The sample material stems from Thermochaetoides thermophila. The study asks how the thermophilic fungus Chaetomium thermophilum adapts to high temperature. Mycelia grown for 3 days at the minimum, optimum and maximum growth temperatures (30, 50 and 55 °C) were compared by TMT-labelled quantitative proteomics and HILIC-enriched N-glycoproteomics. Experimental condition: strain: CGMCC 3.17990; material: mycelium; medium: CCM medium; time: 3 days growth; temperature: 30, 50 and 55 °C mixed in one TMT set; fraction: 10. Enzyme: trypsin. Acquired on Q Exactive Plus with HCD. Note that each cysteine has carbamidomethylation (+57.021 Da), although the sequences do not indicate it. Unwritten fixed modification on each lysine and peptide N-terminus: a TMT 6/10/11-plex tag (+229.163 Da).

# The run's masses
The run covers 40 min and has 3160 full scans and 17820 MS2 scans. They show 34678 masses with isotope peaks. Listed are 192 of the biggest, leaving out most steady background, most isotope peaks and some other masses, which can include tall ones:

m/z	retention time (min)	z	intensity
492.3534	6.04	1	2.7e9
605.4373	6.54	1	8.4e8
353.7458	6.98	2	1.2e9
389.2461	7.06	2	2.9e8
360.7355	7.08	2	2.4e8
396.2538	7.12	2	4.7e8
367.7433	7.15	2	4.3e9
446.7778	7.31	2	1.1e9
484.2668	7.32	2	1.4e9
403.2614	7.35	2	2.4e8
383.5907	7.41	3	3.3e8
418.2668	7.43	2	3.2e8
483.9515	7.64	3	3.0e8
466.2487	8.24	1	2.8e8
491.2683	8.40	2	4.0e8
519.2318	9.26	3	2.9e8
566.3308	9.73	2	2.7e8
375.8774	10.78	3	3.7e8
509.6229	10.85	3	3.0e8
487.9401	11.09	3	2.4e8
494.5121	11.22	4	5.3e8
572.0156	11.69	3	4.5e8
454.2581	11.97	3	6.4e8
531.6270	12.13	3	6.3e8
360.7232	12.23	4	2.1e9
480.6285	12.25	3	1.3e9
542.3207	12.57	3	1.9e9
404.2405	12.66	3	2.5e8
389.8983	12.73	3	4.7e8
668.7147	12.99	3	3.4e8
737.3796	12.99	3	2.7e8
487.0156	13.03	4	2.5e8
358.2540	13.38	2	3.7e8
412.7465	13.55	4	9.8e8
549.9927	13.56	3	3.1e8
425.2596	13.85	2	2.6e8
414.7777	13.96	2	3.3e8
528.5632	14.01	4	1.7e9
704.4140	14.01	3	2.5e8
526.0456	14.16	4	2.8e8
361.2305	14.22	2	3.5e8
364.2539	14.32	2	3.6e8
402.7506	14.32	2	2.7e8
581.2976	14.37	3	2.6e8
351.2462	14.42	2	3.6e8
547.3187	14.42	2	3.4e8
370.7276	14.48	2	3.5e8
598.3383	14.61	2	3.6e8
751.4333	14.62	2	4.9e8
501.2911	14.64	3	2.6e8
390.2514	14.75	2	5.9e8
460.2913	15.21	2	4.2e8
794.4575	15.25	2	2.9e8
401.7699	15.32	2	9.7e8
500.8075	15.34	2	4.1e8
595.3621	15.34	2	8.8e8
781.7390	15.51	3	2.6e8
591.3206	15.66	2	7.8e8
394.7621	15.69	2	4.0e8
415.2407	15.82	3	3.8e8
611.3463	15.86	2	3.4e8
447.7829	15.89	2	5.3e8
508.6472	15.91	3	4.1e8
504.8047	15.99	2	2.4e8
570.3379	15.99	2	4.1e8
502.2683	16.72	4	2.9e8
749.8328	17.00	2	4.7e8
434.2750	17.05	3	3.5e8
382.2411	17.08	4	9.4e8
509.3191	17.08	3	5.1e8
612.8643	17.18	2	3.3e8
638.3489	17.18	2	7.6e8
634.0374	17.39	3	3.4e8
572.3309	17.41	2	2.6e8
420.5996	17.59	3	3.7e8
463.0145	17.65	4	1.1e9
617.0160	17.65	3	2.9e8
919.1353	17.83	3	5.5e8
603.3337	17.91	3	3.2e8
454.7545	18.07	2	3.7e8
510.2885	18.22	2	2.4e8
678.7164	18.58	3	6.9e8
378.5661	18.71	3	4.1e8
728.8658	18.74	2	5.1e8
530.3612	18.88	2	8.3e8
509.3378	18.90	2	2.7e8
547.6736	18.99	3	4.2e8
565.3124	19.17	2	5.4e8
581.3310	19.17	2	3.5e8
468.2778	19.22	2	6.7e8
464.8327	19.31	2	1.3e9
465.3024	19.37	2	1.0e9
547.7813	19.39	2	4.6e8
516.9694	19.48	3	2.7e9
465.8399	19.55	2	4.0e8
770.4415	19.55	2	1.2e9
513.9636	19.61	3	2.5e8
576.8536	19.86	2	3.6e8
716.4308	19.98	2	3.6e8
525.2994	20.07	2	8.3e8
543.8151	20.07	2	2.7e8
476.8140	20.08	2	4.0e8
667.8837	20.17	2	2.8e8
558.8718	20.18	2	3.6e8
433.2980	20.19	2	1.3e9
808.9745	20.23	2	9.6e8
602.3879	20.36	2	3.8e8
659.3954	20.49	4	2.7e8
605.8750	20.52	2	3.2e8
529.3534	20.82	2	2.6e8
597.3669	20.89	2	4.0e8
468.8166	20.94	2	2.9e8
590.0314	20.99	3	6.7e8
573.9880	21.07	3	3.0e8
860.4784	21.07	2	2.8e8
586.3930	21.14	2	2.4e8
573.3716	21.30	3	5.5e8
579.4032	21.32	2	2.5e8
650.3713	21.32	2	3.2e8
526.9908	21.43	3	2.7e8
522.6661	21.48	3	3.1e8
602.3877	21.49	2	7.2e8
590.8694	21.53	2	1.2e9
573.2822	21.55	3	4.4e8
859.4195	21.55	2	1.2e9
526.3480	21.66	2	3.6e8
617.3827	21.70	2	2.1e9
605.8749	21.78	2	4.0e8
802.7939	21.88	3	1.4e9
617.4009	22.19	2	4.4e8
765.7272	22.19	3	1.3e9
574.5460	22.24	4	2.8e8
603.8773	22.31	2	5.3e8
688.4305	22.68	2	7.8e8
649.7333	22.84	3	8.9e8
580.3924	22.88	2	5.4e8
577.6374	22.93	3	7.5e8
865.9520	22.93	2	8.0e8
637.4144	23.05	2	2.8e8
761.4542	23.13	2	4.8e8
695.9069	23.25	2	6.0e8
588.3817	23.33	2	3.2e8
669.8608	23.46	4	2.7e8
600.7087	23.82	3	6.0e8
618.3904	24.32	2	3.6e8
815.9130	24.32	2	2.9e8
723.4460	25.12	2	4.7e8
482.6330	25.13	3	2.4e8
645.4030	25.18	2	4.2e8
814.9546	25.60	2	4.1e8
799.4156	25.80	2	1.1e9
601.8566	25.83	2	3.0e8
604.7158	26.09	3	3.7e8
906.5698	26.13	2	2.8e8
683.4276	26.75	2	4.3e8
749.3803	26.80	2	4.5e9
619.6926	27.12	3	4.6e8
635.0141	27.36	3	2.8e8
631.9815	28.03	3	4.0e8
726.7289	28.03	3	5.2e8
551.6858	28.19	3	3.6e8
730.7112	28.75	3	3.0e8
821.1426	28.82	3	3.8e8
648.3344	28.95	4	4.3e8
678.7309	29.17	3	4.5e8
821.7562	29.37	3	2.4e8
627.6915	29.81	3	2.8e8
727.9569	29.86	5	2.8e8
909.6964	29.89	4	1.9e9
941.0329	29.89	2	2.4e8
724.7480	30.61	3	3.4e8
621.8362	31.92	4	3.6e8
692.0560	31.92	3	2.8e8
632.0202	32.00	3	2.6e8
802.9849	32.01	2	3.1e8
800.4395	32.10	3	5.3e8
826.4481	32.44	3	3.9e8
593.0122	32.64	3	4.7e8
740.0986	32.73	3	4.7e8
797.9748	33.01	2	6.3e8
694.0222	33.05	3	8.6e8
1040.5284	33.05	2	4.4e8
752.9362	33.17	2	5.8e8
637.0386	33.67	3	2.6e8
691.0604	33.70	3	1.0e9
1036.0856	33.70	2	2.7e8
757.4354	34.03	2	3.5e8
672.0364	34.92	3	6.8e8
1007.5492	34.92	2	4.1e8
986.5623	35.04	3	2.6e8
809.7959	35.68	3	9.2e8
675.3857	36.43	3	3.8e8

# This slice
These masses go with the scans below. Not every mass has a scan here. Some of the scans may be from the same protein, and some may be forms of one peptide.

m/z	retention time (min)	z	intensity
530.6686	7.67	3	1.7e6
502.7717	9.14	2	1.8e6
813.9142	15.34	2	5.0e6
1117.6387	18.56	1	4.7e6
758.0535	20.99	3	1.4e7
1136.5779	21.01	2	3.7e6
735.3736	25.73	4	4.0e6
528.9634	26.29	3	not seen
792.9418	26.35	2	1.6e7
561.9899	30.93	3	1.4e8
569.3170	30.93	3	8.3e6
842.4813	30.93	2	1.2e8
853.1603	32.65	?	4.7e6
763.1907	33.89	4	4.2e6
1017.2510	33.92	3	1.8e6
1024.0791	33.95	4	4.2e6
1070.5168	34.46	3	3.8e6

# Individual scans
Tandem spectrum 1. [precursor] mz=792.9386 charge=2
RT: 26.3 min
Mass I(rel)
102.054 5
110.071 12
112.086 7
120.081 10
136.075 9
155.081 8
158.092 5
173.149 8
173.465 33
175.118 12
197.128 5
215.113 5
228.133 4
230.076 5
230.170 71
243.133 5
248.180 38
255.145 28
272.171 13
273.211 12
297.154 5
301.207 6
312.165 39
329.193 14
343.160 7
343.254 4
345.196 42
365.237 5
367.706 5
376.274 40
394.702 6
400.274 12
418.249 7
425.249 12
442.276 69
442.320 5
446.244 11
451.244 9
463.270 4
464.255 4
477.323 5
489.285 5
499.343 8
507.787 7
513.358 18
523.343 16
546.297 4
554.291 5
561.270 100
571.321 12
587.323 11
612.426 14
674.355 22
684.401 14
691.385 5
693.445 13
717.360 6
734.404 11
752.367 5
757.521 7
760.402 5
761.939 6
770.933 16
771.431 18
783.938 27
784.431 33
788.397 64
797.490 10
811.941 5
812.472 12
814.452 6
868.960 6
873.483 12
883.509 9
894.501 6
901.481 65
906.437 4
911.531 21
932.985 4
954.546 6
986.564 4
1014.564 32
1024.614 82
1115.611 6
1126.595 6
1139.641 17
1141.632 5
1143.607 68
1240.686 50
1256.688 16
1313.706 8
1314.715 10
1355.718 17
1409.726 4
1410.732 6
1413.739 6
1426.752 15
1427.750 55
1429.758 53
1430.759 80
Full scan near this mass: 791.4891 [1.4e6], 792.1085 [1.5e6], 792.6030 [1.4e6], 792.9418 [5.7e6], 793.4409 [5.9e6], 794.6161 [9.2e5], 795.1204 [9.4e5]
Fragment ions:
- 175.118: y1
- 272.171: y2
- 329.193: y3
- 442.276: y4
- 571.321: y5
- 684.401: y6
- 797.490: y7
- 911.531: y8
- 1024.614: y9
- 1139.641: y10
- 1240.686: y11
- 345.196: b1
- 446.244: b2
- 561.270: b3
- 674.355: b4
- 788.397: b5
- 901.481: b6
- 1014.564: b7
- 1143.607: b8
- 1256.688: b9
- 1313.706: b10
- 158.092: y1-NH3
- 255.145: y2-NH3
- 312.165: y3-NH3
- 425.249: y4-NH3
- 554.291: y5-NH3
- 894.501: y8-NH3
- 418.249: a2
- 760.402: a5
- 873.483: a6
- 986.564: a7
- 1115.611: a8
- 783.938: p-H2O^2
- 784.431: p-NH3^2
- 155.081: int GP
- 228.133: int IN
- 243.133: int IE
- 343.160: int DIN
- 102.054: immonium E
- 112.086: immonium R-NH3
- 230.170: whole tag
- 1314.715: b10 isotope
Peptide call: DTDINLIEIGPR
How sure: confident, 99%
Runners-up: n/a

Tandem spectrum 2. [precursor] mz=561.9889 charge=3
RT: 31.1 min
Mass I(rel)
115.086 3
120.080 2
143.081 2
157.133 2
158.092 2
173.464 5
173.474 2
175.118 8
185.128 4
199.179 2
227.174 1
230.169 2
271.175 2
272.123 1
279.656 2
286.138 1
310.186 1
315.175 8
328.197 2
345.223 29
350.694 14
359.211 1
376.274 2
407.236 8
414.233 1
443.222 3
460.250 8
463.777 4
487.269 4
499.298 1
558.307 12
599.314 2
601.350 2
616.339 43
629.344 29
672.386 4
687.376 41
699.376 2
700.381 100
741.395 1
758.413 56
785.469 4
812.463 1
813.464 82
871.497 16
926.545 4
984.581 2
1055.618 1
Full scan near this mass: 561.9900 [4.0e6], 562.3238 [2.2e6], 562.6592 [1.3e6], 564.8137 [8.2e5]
Fragment ions:
- 175.118: y1
- 345.223: y3
- 460.250: y4
- 616.339: y6
- 687.376: y7
- 758.413: y8
- 871.497: y9
- 984.581: y10
- 1055.618: y11
- 359.211: b1
- 487.269: b2
- 558.307: b3
- 629.344: b4
- 700.381: b5
- 813.464: b6
- 926.545: b7
- 158.092: y1-NH3
- 271.175: y2-NH3
- 328.197: y3-NH3
- 443.222: y4-NH3
- 599.314: y6-NH3
- 601.350: a4
- 672.386: a5
- 785.469: a6
- 115.086: int AA-CO
- 143.081: int AA
- 157.133: int AL-CO
- 185.128: int AL
- 199.179: int LI-CO
- 227.174: int LI
- 272.123: int GVD
- 286.138: int DGL
- 230.169: whole tag
Peptide call: EQAAALIAAGVDGLR
How sure: confident, 99%
Runners-up: n/a

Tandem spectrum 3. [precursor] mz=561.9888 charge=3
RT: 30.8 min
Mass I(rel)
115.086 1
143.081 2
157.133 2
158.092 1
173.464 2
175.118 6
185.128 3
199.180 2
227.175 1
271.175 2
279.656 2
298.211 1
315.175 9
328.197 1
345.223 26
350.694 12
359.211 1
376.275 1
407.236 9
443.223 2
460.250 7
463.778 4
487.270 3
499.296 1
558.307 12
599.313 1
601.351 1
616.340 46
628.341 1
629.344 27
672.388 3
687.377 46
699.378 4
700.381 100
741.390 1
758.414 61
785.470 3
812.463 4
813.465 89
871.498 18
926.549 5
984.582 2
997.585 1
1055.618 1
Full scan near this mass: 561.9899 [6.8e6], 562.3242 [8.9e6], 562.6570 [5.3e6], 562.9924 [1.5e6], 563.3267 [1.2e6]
The same precursor as scan 2 and at about the same time. Shared peaks include scan 2's y3, y4, y6, y7, y8, y9, y10 and y11.
Fragment ions:
- 175.118: y1
- 345.223: y3
- 460.250: y4
- 616.340: y6
- 687.377: y7
- 758.414: y8
- 871.498: y9
- 984.582: y10
- 1055.618: y11
- 359.211: b1
- 487.270: b2
- 558.307: b3
- 629.344: b4
- 700.381: b5
- 813.465: b6
- 926.549: b7
- 997.585: b8
- 158.092: y1-NH3
- 271.175: y2-NH3
- 328.197: y3-NH3
- 443.223: y4-NH3
- 599.313: y6-NH3
- 741.390: y8-NH3
- 601.351: a4
- 672.388: a5
- 785.470: a6
- 115.086: int AA-CO
- 143.081: int AA
- 157.133: int AL-CO
- 185.128: int AL
- 199.180: int LI-CO
- 227.175: int LI
- 298.211: int ALI
Peptide call: EQAAALIAAGVDGLR
How sure: confident, 99%
Runners-up: n/a

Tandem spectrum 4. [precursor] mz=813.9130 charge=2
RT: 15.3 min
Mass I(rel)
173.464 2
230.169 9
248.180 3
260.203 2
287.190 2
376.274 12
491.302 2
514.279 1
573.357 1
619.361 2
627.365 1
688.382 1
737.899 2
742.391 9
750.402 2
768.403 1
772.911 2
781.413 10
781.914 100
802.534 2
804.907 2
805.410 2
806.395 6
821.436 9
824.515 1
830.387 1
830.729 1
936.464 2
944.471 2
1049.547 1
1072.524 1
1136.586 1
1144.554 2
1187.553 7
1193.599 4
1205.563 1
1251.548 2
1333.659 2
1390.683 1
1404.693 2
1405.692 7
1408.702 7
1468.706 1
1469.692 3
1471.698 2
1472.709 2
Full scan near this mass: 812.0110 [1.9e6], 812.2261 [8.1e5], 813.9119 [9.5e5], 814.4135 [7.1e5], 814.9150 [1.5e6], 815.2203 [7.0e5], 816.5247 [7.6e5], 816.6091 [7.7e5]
Fragment ions:
- 376.274: y1
- 491.302: y2
- 619.361: y3
- 750.402: y4
- 821.436: y5
- 936.464: y6
- 1049.547: y7
- 1136.586: y8
- 1193.599: y9
- 287.190: b1
- 806.395: b6
- 1251.548: b10
- 514.279: b4-CH4SO
- 627.365: b5-CH4SO
- 742.391: b6-CH4SO
- 944.471: b8-CH4SO
- 1072.524: b9-CH4SO
- 1187.553: b10-CH4SO
- 781.914: p-CH4SO^2
- 804.907: p-H2O^2
- 230.169: whole tag
- 805.410: p-H2O^2 isotope
Peptide call: GM(+15.99)GSIDAMQDK
How sure: confident, 99%
Runners-up: n/a

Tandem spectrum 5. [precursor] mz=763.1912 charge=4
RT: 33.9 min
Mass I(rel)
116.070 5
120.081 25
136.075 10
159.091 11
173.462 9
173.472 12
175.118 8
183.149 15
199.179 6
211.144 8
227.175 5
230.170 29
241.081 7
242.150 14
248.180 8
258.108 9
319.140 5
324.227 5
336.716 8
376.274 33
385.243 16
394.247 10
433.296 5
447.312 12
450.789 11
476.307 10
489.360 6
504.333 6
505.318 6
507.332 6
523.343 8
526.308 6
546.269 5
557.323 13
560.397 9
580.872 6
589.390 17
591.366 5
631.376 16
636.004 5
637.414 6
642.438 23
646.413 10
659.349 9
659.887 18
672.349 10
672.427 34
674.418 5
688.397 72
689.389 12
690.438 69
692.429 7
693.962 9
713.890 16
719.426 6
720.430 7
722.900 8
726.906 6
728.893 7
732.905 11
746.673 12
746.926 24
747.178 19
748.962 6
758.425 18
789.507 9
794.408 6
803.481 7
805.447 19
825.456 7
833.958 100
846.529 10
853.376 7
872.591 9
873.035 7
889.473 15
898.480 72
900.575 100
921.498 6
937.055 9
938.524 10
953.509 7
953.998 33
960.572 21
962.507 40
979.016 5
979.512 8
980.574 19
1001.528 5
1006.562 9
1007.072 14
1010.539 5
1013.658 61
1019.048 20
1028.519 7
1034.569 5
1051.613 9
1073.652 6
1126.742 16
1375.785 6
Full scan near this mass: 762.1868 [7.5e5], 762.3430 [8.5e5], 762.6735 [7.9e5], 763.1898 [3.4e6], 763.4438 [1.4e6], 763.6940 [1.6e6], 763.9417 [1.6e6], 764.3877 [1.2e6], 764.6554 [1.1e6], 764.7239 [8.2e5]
Fragment ions:
- 175.118: y1
- 646.413: y3
- 938.524: y5
- 1051.613: y6
- 526.308: y6^2
- 631.376: y8^2
- 659.887: y9^2
- 1375.785: y10
- 688.397: y10^2
- 805.447: y12^2
- 833.958: y13^2
- 898.480: y14^2
- 962.507: y15^2
- 1019.048: y16^2
- 476.307: b2
- 589.390: b3
- 690.438: b4
- 900.575: b6
- 1013.658: b7
- 1126.742: b8
- 921.498: y5-NH3
- 889.473: y14-H2O^2
- 953.509: y15-H2O^2
- 953.998: y15-NH3^2
- 1010.539: y16-NH3^2
- 672.427: b4-H2O
- 183.149: int PI-CO
- 199.179: int II-CO
- 211.144: int PI
- 227.175: int II
- 242.150: int IQ
- 258.108: int QE
- 324.227: int PII
- 120.081: immonium F
- 136.075: immonium Y
- 230.170: whole tag
Peptide call: FVLTPIIIQEGSFGGPILYENKR
How sure: confident, 99%
Runners-up: n/a

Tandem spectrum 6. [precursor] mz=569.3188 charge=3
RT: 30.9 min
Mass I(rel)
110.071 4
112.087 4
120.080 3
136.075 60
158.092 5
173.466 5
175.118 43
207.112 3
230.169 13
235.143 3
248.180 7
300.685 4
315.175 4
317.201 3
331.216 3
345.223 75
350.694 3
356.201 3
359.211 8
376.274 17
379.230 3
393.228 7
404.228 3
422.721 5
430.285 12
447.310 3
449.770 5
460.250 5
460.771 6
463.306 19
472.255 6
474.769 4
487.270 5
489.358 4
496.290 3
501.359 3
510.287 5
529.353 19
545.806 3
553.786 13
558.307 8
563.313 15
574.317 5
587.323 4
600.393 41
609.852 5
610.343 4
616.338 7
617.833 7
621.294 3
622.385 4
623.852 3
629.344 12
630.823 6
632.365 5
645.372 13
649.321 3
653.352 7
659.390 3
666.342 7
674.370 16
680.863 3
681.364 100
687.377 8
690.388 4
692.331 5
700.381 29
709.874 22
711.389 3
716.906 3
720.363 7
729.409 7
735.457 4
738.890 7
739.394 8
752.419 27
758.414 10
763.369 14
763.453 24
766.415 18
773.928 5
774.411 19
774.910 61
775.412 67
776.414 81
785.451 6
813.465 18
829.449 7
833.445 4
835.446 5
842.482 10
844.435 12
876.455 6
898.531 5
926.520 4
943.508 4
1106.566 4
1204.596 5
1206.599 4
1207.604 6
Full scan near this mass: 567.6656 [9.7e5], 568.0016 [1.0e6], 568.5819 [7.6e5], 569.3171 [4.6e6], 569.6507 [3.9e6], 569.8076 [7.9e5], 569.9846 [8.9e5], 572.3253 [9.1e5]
Fragment ions: none made
Peptide call: none found

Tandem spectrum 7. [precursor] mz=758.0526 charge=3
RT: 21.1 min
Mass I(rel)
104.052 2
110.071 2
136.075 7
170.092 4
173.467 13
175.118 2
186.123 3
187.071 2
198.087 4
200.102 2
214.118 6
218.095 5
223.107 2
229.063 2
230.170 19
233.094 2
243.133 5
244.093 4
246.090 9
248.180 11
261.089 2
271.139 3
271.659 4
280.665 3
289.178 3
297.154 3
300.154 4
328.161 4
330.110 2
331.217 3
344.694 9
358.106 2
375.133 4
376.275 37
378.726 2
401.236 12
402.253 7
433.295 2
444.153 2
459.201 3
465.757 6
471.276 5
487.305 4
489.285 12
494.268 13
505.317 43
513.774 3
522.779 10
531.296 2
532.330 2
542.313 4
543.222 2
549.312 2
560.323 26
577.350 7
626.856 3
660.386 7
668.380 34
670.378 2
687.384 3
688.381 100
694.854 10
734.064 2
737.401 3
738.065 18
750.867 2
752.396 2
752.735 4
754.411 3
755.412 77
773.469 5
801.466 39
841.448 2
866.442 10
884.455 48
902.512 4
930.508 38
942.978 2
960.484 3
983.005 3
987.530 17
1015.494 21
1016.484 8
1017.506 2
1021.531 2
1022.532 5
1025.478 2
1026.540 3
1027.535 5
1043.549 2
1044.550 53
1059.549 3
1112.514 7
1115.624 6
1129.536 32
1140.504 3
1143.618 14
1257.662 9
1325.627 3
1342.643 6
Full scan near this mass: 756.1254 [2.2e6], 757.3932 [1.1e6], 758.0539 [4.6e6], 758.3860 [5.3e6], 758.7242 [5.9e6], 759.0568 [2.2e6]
Fragment ions:
- 376.275: y1
- 505.317: y2
- 668.380: y3
- 755.412: y4
- 884.455: y5
- 1015.494: y6
- 1129.536: y7
- 1342.643: y10
- 331.217: b1
- 402.253: b2
- 489.285: b3
- 560.323: b4
- 688.381: b5
- 801.466: b6
- 930.508: b7
- 987.530: b8
- 1044.550: b9
- 1143.618: b10
- 1257.662: b11
- 487.305: y2-H2O
- 737.401: y4-H2O
- 866.442: y5-H2O
- 1112.514: y7-NH3
- 1325.627: y10-NH3
- 471.276: b3-H2O
- 542.313: b4-H2O
- 1026.540: b9-H2O
- 532.330: a4
- 660.386: a5
- 773.469: a6
- 902.512: a7
- 1115.624: a10
- 186.123: int VN-CO
- 187.071: int EG
- 200.102: int AQ
- 214.118: int VN
- 218.095: int NM-CO
- 233.094: int ME-CO
- 243.133: int LE
- 244.093: int EGG
- 246.090: int NM
- 261.089: int ME
- 271.139: int GVN
- 300.154: int LEG
- 328.161: int GGVN
- 375.133: int NME
- 104.052: immonium M
- 136.075: immonium Y
- 230.170: whole tag
Peptide call: TASAQLEGGVNMESYEK
How sure: confident, 99%
Runners-up: n/a

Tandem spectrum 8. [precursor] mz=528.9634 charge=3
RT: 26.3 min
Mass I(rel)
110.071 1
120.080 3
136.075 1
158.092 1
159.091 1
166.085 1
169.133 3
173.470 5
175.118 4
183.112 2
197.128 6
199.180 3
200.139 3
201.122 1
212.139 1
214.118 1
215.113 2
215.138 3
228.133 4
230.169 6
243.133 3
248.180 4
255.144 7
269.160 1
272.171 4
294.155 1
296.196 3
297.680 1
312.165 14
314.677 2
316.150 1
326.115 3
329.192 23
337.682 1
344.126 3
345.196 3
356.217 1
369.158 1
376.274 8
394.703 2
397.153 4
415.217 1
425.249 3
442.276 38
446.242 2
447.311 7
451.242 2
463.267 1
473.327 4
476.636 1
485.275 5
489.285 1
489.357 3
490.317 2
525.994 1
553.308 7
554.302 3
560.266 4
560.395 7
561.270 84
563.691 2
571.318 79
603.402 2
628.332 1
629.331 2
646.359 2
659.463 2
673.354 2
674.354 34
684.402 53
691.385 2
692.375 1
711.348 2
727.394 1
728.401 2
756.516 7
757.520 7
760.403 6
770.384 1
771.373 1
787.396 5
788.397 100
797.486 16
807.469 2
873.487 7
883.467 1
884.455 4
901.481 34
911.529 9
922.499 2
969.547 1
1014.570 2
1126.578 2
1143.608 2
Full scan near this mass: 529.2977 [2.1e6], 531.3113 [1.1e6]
The same neutral mass as scan 1, at another charge and at about the same time. Recurring here: that scan's y1, y2, y3, y4, y5, y6, y7 and y8.
Fragment ions:
- 175.118: y1
- 272.171: y2
- 329.192: y3
- 442.276: y4
- 571.318: y5
- 684.402: y6
- 797.486: y7
- 911.529: y8
- 345.196: b1
- 446.242: b2
- 561.270: b3
- 674.354: b4
- 788.397: b5
- 901.481: b6
- 1014.570: b7
- 1143.608: b8
- 158.092: y1-NH3
- 255.144: y2-NH3
- 312.165: y3-NH3
- 425.249: y4-NH3
- 553.308: y5-H2O
- 770.384: b5-H2O
- 771.373: b5-NH3
- 883.467: b6-H2O
- 884.455: b6-NH3
- 1126.578: b8-NH3
- 646.359: a4
- 760.403: a5
- 873.487: a6
- 200.139: int IN-CO
- 215.138: int IE-CO
- 228.133: int IN
- 243.133: int IE
- 356.217: int LIE
- 230.169: whole tag
Peptide call: DTDINLIEIGPR
How sure: confident, 99%
Runners-up: n/a

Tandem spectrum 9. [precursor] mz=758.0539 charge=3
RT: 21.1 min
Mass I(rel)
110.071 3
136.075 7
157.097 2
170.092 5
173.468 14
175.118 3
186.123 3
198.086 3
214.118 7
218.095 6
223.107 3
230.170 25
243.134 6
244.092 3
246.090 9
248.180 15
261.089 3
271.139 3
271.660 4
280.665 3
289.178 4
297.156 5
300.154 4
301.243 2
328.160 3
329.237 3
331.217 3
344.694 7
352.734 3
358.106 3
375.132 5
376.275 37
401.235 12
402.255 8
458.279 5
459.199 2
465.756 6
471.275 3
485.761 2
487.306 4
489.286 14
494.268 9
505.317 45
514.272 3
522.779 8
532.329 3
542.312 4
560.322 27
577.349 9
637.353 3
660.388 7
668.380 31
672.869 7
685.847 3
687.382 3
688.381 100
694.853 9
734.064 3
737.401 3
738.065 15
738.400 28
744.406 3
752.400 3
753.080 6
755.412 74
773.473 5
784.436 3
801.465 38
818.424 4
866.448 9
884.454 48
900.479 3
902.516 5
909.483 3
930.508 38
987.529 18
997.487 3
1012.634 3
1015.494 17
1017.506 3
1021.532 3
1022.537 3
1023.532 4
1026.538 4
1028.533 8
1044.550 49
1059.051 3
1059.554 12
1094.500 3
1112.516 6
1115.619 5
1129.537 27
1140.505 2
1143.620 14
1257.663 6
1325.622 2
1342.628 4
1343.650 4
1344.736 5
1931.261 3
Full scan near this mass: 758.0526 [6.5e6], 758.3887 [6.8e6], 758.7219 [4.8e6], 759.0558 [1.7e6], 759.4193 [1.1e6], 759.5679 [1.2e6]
Same precursor as scan 7 and at about the same time. The peaks in common include that scan's b11, y1, y2, y3, y4, y5, y6 and y7.
Fragment ions:
- 376.275: y1
- 505.317: y2
- 668.380: y3
- 755.412: y4
- 884.454: y5
- 1015.494: y6
- 1129.537: y7
- 331.217: b1
- 402.255: b2
- 489.286: b3
- 560.322: b4
- 688.381: b5
- 801.465: b6
- 930.508: b7
- 987.529: b8
- 1044.550: b9
- 1143.620: b10
- 1257.663: b11
- 487.306: y2-H2O
- 737.401: y4-H2O
- 866.448: y5-H2O
- 997.487: y6-H2O
- 1112.516: y7-NH3
- 1325.622: y10-NH3
- 471.275: b3-H2O
- 542.312: b4-H2O
- 784.436: b6-NH3
- 1026.538: b9-H2O
- 532.329: a4
- 660.388: a5
- 773.473: a6
- 902.516: a7
- 1115.619: a10
- 157.097: int GV
- 186.123: int VN-CO
- 214.118: int VN
- 218.095: int NM-CO
- 243.134: int LE
- 244.092: int EGG
- 246.090: int NM
- 261.089: int ME
- 271.139: int GVN
- 300.154: int LEG
- 328.160: int GGVN
- 375.132: int NME
- 136.075: immonium Y
- 230.170: whole tag
Peptide call: TASAQLEGGVNMESYEK
How sure: confident, 99%
Runners-up: n/a

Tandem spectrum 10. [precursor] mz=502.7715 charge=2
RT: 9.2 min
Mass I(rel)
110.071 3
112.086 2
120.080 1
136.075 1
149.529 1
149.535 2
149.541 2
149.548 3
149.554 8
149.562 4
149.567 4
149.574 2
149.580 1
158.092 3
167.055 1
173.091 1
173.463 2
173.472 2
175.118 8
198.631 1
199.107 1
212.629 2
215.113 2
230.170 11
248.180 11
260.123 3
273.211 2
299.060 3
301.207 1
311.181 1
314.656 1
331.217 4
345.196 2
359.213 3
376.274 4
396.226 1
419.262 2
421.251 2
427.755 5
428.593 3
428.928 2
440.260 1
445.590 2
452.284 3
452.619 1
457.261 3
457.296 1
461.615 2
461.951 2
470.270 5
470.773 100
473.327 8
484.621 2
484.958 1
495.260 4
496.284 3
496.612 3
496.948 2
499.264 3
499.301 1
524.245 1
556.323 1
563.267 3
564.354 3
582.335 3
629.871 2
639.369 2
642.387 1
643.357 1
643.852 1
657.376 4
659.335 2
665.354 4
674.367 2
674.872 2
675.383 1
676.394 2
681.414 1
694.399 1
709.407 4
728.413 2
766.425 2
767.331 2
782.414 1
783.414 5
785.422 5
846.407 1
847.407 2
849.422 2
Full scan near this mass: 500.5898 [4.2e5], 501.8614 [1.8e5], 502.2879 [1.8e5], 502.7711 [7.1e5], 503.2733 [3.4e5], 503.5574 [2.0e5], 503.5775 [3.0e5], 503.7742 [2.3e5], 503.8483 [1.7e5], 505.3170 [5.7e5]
Fragment ions:
- 175.118: y1
- 499.301: y5
- 359.213: b1
- 563.267: b3
- 158.092: y1-NH3
- 215.113: y2-NH3
- 582.335: y6-CH4SO
- 709.407: b5-CH4SO
- 766.425: b6-CH4SO
- 331.217: a1
- 470.773: p-CH4SO^2
- 112.086: immonium R-NH3
- 230.170: whole tag
Peptide call: EM(+15.99)GPIGR
How sure: tentative, 45%
Runners-up: n/a

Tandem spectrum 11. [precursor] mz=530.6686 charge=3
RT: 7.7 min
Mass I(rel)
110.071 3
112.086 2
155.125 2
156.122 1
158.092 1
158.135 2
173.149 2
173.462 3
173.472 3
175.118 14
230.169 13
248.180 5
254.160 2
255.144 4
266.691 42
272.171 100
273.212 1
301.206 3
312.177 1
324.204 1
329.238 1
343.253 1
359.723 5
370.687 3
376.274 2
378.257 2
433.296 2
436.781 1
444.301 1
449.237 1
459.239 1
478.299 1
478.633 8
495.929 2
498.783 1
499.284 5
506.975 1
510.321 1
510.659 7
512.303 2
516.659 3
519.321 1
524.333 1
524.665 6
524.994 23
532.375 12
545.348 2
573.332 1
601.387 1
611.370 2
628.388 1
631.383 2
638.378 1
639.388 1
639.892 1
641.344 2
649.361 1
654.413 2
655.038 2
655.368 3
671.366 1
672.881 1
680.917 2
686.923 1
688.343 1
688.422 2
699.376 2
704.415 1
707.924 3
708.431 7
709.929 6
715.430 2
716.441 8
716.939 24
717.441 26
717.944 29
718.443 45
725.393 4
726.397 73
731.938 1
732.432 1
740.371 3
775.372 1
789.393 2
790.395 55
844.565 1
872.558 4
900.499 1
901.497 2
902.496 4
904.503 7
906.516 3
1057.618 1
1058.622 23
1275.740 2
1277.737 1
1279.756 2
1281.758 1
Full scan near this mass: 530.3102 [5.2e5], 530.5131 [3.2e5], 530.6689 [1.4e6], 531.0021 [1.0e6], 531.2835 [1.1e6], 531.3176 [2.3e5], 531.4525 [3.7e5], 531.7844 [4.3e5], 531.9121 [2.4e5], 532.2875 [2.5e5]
Fragment ions:
- 175.118: y1
- 532.375: y2
- 266.691: y2^2
- 324.204: y3^2
- 718.443: y4
- 359.723: y4^2
- 904.503: y6
- 631.383: y7^2
- 329.238: b1
- 872.558: b4
- 436.781: b4^2
- 1058.622: b6
- 158.092: y1-NH3
- 844.565: a4
- 524.665: p-H2O^3
- 524.994: p-NH3^3
- 112.086: immonium R-NH3
- 230.169: whole tag
Peptide call: VKGEADKR
How sure: confident, 99%
Runners-up: n/a

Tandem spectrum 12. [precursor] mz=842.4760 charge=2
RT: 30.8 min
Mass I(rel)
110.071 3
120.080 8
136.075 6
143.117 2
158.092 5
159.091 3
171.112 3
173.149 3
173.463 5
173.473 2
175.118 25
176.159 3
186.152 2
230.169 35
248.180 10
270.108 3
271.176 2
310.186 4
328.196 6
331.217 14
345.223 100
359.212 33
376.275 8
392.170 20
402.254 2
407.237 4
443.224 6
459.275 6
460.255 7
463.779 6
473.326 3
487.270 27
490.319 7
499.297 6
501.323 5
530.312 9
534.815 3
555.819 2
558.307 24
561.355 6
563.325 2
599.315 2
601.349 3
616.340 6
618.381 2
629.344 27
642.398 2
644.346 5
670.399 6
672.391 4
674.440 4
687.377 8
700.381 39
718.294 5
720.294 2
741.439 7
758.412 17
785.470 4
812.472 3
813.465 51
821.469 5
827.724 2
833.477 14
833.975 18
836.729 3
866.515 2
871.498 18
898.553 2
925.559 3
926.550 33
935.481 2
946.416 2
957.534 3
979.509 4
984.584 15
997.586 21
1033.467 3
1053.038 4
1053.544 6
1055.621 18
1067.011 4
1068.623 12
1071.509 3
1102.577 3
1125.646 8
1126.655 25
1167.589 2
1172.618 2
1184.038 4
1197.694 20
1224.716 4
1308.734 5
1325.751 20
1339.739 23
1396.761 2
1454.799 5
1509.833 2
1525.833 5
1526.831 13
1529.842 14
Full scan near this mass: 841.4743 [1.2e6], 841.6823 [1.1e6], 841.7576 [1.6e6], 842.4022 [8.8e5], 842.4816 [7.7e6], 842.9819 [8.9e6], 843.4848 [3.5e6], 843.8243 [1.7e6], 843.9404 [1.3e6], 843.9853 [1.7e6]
Same neutral mass as scan 3, in a different charge state and at about the same time. Shared peaks include scan 3's y3, y4, y6, y7, y8, y9, y10 and y11.
Fragment ions:
- 175.118: y1
- 345.223: y3
- 460.255: y4
- 616.340: y6
- 687.377: y7
- 758.412: y8
- 871.498: y9
- 984.584: y10
- 1055.621: y11
- 1126.655: y12
- 1197.694: y13
- 1325.751: y14
- 359.212: b1
- 487.270: b2
- 558.307: b3
- 629.344: b4
- 700.381: b5
- 813.465: b6
- 926.550: b7
- 997.586: b8
- 1068.623: b9
- 1125.646: b10
- 1224.716: b11
- 1339.739: b12
- 1396.761: b13
- 1509.833: b14
- 158.092: y1-NH3
- 271.176: y2-NH3
- 328.196: y3-NH3
- 443.224: y4-NH3
- 599.315: y6-NH3
- 1308.734: y14-NH3
- 331.217: a1
- 459.275: a2
- 530.312: a3
- 601.349: a4
- 672.391: a5
- 785.470: a6
- 898.553: a7
- 833.477: p-H2O^2
- 833.975: p-NH3^2
- 143.117: int GL-CO
- 171.112: int GL
- 230.169: whole tag
Peptide call: EQAAALIAAGVDGLR
How sure: fairly confident, 90%
Runners-up: n/a

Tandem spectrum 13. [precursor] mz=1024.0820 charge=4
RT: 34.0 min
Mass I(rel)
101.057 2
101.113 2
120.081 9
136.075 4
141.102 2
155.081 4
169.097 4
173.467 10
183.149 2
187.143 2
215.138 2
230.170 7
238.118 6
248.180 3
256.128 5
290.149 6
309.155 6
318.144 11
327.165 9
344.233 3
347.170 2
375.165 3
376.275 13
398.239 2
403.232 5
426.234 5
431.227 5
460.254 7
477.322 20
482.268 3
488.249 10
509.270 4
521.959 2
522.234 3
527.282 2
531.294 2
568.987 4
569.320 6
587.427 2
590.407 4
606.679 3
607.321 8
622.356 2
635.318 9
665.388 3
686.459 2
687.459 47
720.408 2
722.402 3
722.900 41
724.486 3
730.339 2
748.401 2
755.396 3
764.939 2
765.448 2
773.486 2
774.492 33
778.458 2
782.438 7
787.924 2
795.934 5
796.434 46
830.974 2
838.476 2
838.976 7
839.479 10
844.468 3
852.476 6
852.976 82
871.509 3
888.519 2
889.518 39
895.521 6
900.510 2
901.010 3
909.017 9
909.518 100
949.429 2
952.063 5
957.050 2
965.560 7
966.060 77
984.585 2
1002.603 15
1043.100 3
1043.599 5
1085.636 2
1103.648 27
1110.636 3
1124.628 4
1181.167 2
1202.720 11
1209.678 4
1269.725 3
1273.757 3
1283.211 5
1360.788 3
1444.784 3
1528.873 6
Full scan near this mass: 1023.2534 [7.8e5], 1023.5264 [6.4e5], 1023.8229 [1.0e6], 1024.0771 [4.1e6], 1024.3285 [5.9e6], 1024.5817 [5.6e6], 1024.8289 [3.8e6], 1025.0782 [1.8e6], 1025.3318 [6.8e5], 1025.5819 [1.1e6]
Fragment ions:
- 376.275: y1
- 477.322: y2
- 590.407: y3
- 687.459: y4
- 344.233: y4^2
- 774.492: y5
- 889.518: y6
- 1002.603: y7
- 1103.648: y8
- 1202.720: y9
- 1273.757: y10
- 1360.788: y11
- 1528.873: y13
- 764.939: y13^2
- 838.476: y14^2
- 587.427: b1
- 724.486: b2
- 665.388: b8^2
- 1444.784: b9
- 722.900: b9^2
- 482.268: b9^3
- 796.434: b10^2
- 531.294: b10^3
- 852.976: b11^2
- 568.987: b11^3
- 909.518: b12^2
- 606.679: b12^3
- 966.060: b13^2
- 1043.100: b15^2
- 1124.628: b16^2
- 1181.167: b17^2
- 1209.678: b18^2
- 1283.211: b19^2
- 871.509: y6-H2O
- 984.585: y7-H2O
- 1085.636: y8-H2O
- 787.924: b10-NH3^2
- 844.468: b11-NH3^2
- 900.510: b12-H2O^2
- 901.010: b12-NH3^2
- 957.050: b13-H2O^2
- 141.102: int PA-CO
- 155.081: int PG
- 169.097: int PA
- 187.143: int LT-CO
- 215.138: int LT
- 238.118: int PAS-H2O
- 256.128: int PAS
- 318.144: int PGY
- 327.165: int PASA
- 426.234: int PASAV
- 431.227: int LPGY
- 488.249: int PGYIG
- 527.282: int PASAVT
- 635.318: int PGYIGF
- 120.081: immonium F
- 136.075: immonium Y
- 230.170: whole tag
- 569.320: b11^3 isotope
- 765.448: y13^2 isotope
- 1043.599: b15^2 isotope
Peptide call: KHGGLTYNDFLLLPGYIGFPASAVTLDSPITK
How sure: confident, 99%
Runners-up: n/a

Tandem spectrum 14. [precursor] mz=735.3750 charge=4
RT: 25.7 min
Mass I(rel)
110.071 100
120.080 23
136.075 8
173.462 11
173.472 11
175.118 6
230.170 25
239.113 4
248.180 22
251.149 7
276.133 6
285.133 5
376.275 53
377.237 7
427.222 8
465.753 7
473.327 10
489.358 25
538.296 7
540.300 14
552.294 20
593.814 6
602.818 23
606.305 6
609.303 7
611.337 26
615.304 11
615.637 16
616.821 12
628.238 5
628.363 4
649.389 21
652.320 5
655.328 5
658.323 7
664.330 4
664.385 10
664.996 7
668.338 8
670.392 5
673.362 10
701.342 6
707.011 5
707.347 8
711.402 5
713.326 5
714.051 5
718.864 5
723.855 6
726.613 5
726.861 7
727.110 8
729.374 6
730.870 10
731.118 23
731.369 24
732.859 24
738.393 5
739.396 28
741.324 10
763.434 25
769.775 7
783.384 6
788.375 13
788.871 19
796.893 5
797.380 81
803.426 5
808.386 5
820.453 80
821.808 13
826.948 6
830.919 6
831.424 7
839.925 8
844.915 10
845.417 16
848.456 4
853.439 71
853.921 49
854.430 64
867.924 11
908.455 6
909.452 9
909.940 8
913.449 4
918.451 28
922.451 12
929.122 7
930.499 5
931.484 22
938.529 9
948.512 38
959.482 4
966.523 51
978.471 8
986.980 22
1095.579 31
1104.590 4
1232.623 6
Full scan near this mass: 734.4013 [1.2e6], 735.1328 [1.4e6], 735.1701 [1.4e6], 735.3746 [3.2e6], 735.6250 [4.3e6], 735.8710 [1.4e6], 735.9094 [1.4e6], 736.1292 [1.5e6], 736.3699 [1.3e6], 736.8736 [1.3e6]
Fragment ions:
- 376.275: y1
- 489.358: y2
- 649.389: y3
- 763.434: y4
- 820.453: y5
- 948.512: y6
- 1095.579: y7
- 616.821: y8^2
- 673.362: y9^2
- 867.924: y12^2
- 918.451: y13^2
- 986.980: y14^2
- 658.323: y14^3
- 377.237: b1
- 540.300: b2
- 611.337: b3
- 739.396: b4
- 853.439: b5
- 966.523: b6
- 552.294: b7^2
- 602.818: b8^2
- 668.338: b9^2
- 732.859: b10^2
- 797.380: b11^2
- 853.921: b12^2
- 922.451: b13^2
- 615.304: b13^3
- 664.330: b14^3
- 707.011: b15^3
- 803.426: y5-NH3
- 931.484: y6-NH3
- 729.374: y10-NH3^2
- 909.452: y13-H2O^2
- 909.940: y13-NH3^2
- 978.471: y14-NH3^2
- 593.814: b8-H2O^2
- 723.855: b10-H2O^2
- 788.375: b11-H2O^2
- 788.871: b11-NH3^2
- 844.915: b12-H2O^2
- 845.417: b12-NH3^2
- 913.449: b13-H2O^2
- 711.402: a4
- 938.529: a6
- 730.870: p-H2O^4
- 731.118: p-NH3^4
- 239.113: int HT
- 251.149: int LH
- 276.133: int FQ
- 285.133: int HF
- 110.071: immonium H
- 120.080: immonium F
- 136.075: immonium Y
- 230.170: whole tag
- 615.637: b13^3 isotope
- 707.347: b15^3 isotope
- 731.369: p-NH3^4 isotope
- 854.430: b12^2 isotope
Peptide call: FYAQNLHTMEELHFQGNCLK
How sure: confident, 99%
Runners-up: n/a

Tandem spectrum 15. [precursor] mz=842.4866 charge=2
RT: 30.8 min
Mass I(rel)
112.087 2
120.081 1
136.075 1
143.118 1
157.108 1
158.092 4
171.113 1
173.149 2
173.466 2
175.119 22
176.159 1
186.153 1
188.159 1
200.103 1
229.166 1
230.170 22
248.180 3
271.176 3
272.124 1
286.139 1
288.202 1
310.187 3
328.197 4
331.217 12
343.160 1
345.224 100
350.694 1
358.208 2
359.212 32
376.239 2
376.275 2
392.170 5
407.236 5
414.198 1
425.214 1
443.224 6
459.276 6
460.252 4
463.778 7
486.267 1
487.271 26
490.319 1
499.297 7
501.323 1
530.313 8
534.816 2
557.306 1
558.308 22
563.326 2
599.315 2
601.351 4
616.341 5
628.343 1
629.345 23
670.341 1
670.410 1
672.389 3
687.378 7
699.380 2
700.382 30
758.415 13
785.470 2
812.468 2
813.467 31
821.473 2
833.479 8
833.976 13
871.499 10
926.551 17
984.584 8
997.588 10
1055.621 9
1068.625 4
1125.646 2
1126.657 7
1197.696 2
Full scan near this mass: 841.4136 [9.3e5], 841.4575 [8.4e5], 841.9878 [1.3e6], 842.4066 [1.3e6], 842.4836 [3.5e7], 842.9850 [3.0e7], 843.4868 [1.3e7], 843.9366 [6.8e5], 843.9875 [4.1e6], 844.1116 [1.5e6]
The same neutral mass as scan 2, in a different charge state and at about the same time. Recurring here: scan 2's y3, y4, y6, y7, y8, y9, y10 and y11.
Fragment ions:
- 175.119: y1
- 288.202: y2
- 345.224: y3
- 460.252: y4
- 616.341: y6
- 687.378: y7
- 758.415: y8
- 871.499: y9
- 984.584: y10
- 1055.621: y11
- 1126.657: y12
- 1197.696: y13
- 359.212: b1
- 487.271: b2
- 558.308: b3
- 629.345: b4
- 700.382: b5
- 813.467: b6
- 926.551: b7
- 997.588: b8
- 1068.625: b9
- 1125.646: b10
- 157.108: y1-H2O
- 158.092: y1-NH3
- 271.176: y2-NH3
- 328.197: y3-NH3
- 443.224: y4-NH3
- 599.315: y6-NH3
- 331.217: a1
- 459.276: a2
- 530.313: a3
- 601.351: a4
- 672.389: a5
- 785.470: a6
- 833.479: p-H2O^2
- 833.976: p-NH3^2
- 143.118: int GL-CO
- 171.113: int GL
- 200.103: int QA
- 272.124: int GVD
- 286.139: int DGL
- 343.160: int AGVD
- 112.087: immonium R-NH3
- 230.170: whole tag
Peptide call: EQAAALIAAGVDGLR
How sure: fairly confident, 90%
Runners-up: n/a

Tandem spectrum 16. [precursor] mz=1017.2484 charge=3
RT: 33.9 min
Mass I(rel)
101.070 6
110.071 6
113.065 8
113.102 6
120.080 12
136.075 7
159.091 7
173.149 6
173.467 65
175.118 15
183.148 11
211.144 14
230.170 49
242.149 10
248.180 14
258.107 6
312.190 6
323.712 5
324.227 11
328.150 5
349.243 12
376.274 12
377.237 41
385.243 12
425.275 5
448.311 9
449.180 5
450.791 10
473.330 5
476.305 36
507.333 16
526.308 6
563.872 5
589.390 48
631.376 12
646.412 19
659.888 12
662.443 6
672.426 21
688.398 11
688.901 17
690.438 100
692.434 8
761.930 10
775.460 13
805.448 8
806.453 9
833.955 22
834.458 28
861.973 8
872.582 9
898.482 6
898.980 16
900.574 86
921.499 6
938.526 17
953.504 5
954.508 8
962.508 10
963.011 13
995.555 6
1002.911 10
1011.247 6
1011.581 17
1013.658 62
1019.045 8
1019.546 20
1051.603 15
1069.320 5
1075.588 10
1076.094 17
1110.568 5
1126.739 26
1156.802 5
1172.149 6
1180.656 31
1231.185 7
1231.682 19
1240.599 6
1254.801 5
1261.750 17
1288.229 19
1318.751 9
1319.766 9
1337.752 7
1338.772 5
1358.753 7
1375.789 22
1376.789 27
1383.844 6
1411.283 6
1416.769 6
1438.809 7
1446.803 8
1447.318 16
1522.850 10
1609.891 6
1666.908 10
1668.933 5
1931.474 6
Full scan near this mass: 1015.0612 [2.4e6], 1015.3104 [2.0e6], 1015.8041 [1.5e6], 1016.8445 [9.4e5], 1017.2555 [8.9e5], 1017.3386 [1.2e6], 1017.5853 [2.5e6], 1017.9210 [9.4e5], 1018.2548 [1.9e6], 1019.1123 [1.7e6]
Same neutral mass as scan 5, in a different charge state and at about the same time. Recurring here: scan 5's y9^2, y10, y10^2, y12^2, y13^2, y14^2, y15^2 and y16^2.
Fragment ions:
- 175.118: y1
- 646.412: y3
- 323.712: y3^2
- 775.460: y4
- 938.526: y5
- 1051.603: y6
- 526.308: y6^2
- 1261.750: y8
- 631.376: y8^2
- 1318.751: y9
- 659.888: y9^2
- 1375.789: y10
- 688.398: y10^2
- 1522.850: y11
- 761.930: y11^2
- 1609.891: y12
- 805.448: y12^2
- 1666.908: y13
- 833.955: y13^2
- 898.482: y14^2
- 962.508: y15^2
- 1019.045: y16^2
- 1075.588: y17^2
- 1180.656: y19^2
- 1231.185: y20^2
- 377.237: b1
- 476.305: b2
- 589.390: b3
- 690.438: b4
- 900.574: b6
- 1013.658: b7
- 1126.739: b8
- 1254.801: b9
- 1383.844: b10
- 921.499: y5-NH3
- 1358.753: y10-NH3
- 953.504: y15-H2O^2
- 1172.149: y19-NH3^2
- 672.426: b4-H2O
- 349.243: a1
- 448.311: a2
- 662.443: a4
- 872.582: a6
- 1011.247: p-H2O^3
- 1011.581: p-NH3^3
- 183.148: int PI-CO
- 211.144: int PI
- 242.149: int IQ
- 258.107: int QE
- 312.190: int LTP
- 324.227: int PII
- 425.275: int LTPI
- 101.070: immonium Q
- 120.080: immonium F
- 136.075: immonium Y
- 230.170: whole tag
- 688.901: y10^2 isotope
- 834.458: y13^2 isotope
- 963.011: y15^2 isotope
- 1019.546: y16^2 isotope
- 1076.094: y17^2 isotope
- 1231.682: y20^2 isotope
- 1319.766: y9 isotope
- 1376.789: y10 isotope
Peptide call: FVLTPIIIQEGSFGGPILYENKR
How sure: confident, 99%
Runners-up: n/a

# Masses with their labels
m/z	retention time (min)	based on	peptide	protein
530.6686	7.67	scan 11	VKGEADKR	Brix domain-containing protein (G0RXZ3)
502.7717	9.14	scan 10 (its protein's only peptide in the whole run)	EM(+15.99)GPIGR (only a guess)	Methyltransferase type 11 domain-containing protein (G0RY59), if the peptide is right (rests on one peptide)
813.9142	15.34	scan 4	GM(+15.99)GSIDAMQDK	Inosine-5'-monophosphate dehydrogenase (G0SF13)
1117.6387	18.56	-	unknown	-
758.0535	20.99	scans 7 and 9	TASAQLEGGVNMESYEK	Inosine-5'-monophosphate dehydrogenase (G0SF13)
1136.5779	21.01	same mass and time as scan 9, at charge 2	TASAQLEGGVNMESYEK	Inosine-5'-monophosphate dehydrogenase (G0SF13)
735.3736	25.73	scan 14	FYAQNLHTMEELHFQGNCLK	Brix domain-containing protein (G0RXZ3)
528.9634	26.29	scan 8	DTDINLIEIGPR	Brix domain-containing protein (G0RXZ3)
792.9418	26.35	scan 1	DTDINLIEIGPR	Brix domain-containing protein (G0RXZ3)
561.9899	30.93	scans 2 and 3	EQAAALIAAGVDGLR	Inosine-5'-monophosphate dehydrogenase (G0SF13)
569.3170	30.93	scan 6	unknown	-
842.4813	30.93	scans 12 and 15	EQAAALIAAGVDGLR	Inosine-5'-monophosphate dehydrogenase (G0SF13)
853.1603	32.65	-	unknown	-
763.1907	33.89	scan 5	FVLTPIIIQEGSFGGPILYENKR	Brix domain-containing protein (G0RXZ3)
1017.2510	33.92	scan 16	FVLTPIIIQEGSFGGPILYENKR	Brix domain-containing protein (G0RXZ3)
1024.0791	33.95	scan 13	KHGGLTYNDFLLLPGYIGFPASAVTLDSPITK	Inosine-5'-monophosphate dehydrogenase (G0SF13)
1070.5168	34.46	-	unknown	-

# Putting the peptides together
- Scans 1, 5, 8, 11, 14 and 16: 4 peptides of Brix domain-containing protein (CTHT_0004820, G0RXZ3, Chaetomium thermophilum). These scans cover residues 115-134, 202-209 and 226-260 of its 316 residues.
- Scans 2, 3, 4, 7, 9, 12, 13 and 15: 4 peptides of Inosine-5'-monophosphate dehydrogenase (CTHT_0060430, G0SF13, Chaetomium thermophilum). These scans cover residues 45-76, 324-338, 430-440 and 523-539 of its 543 residues.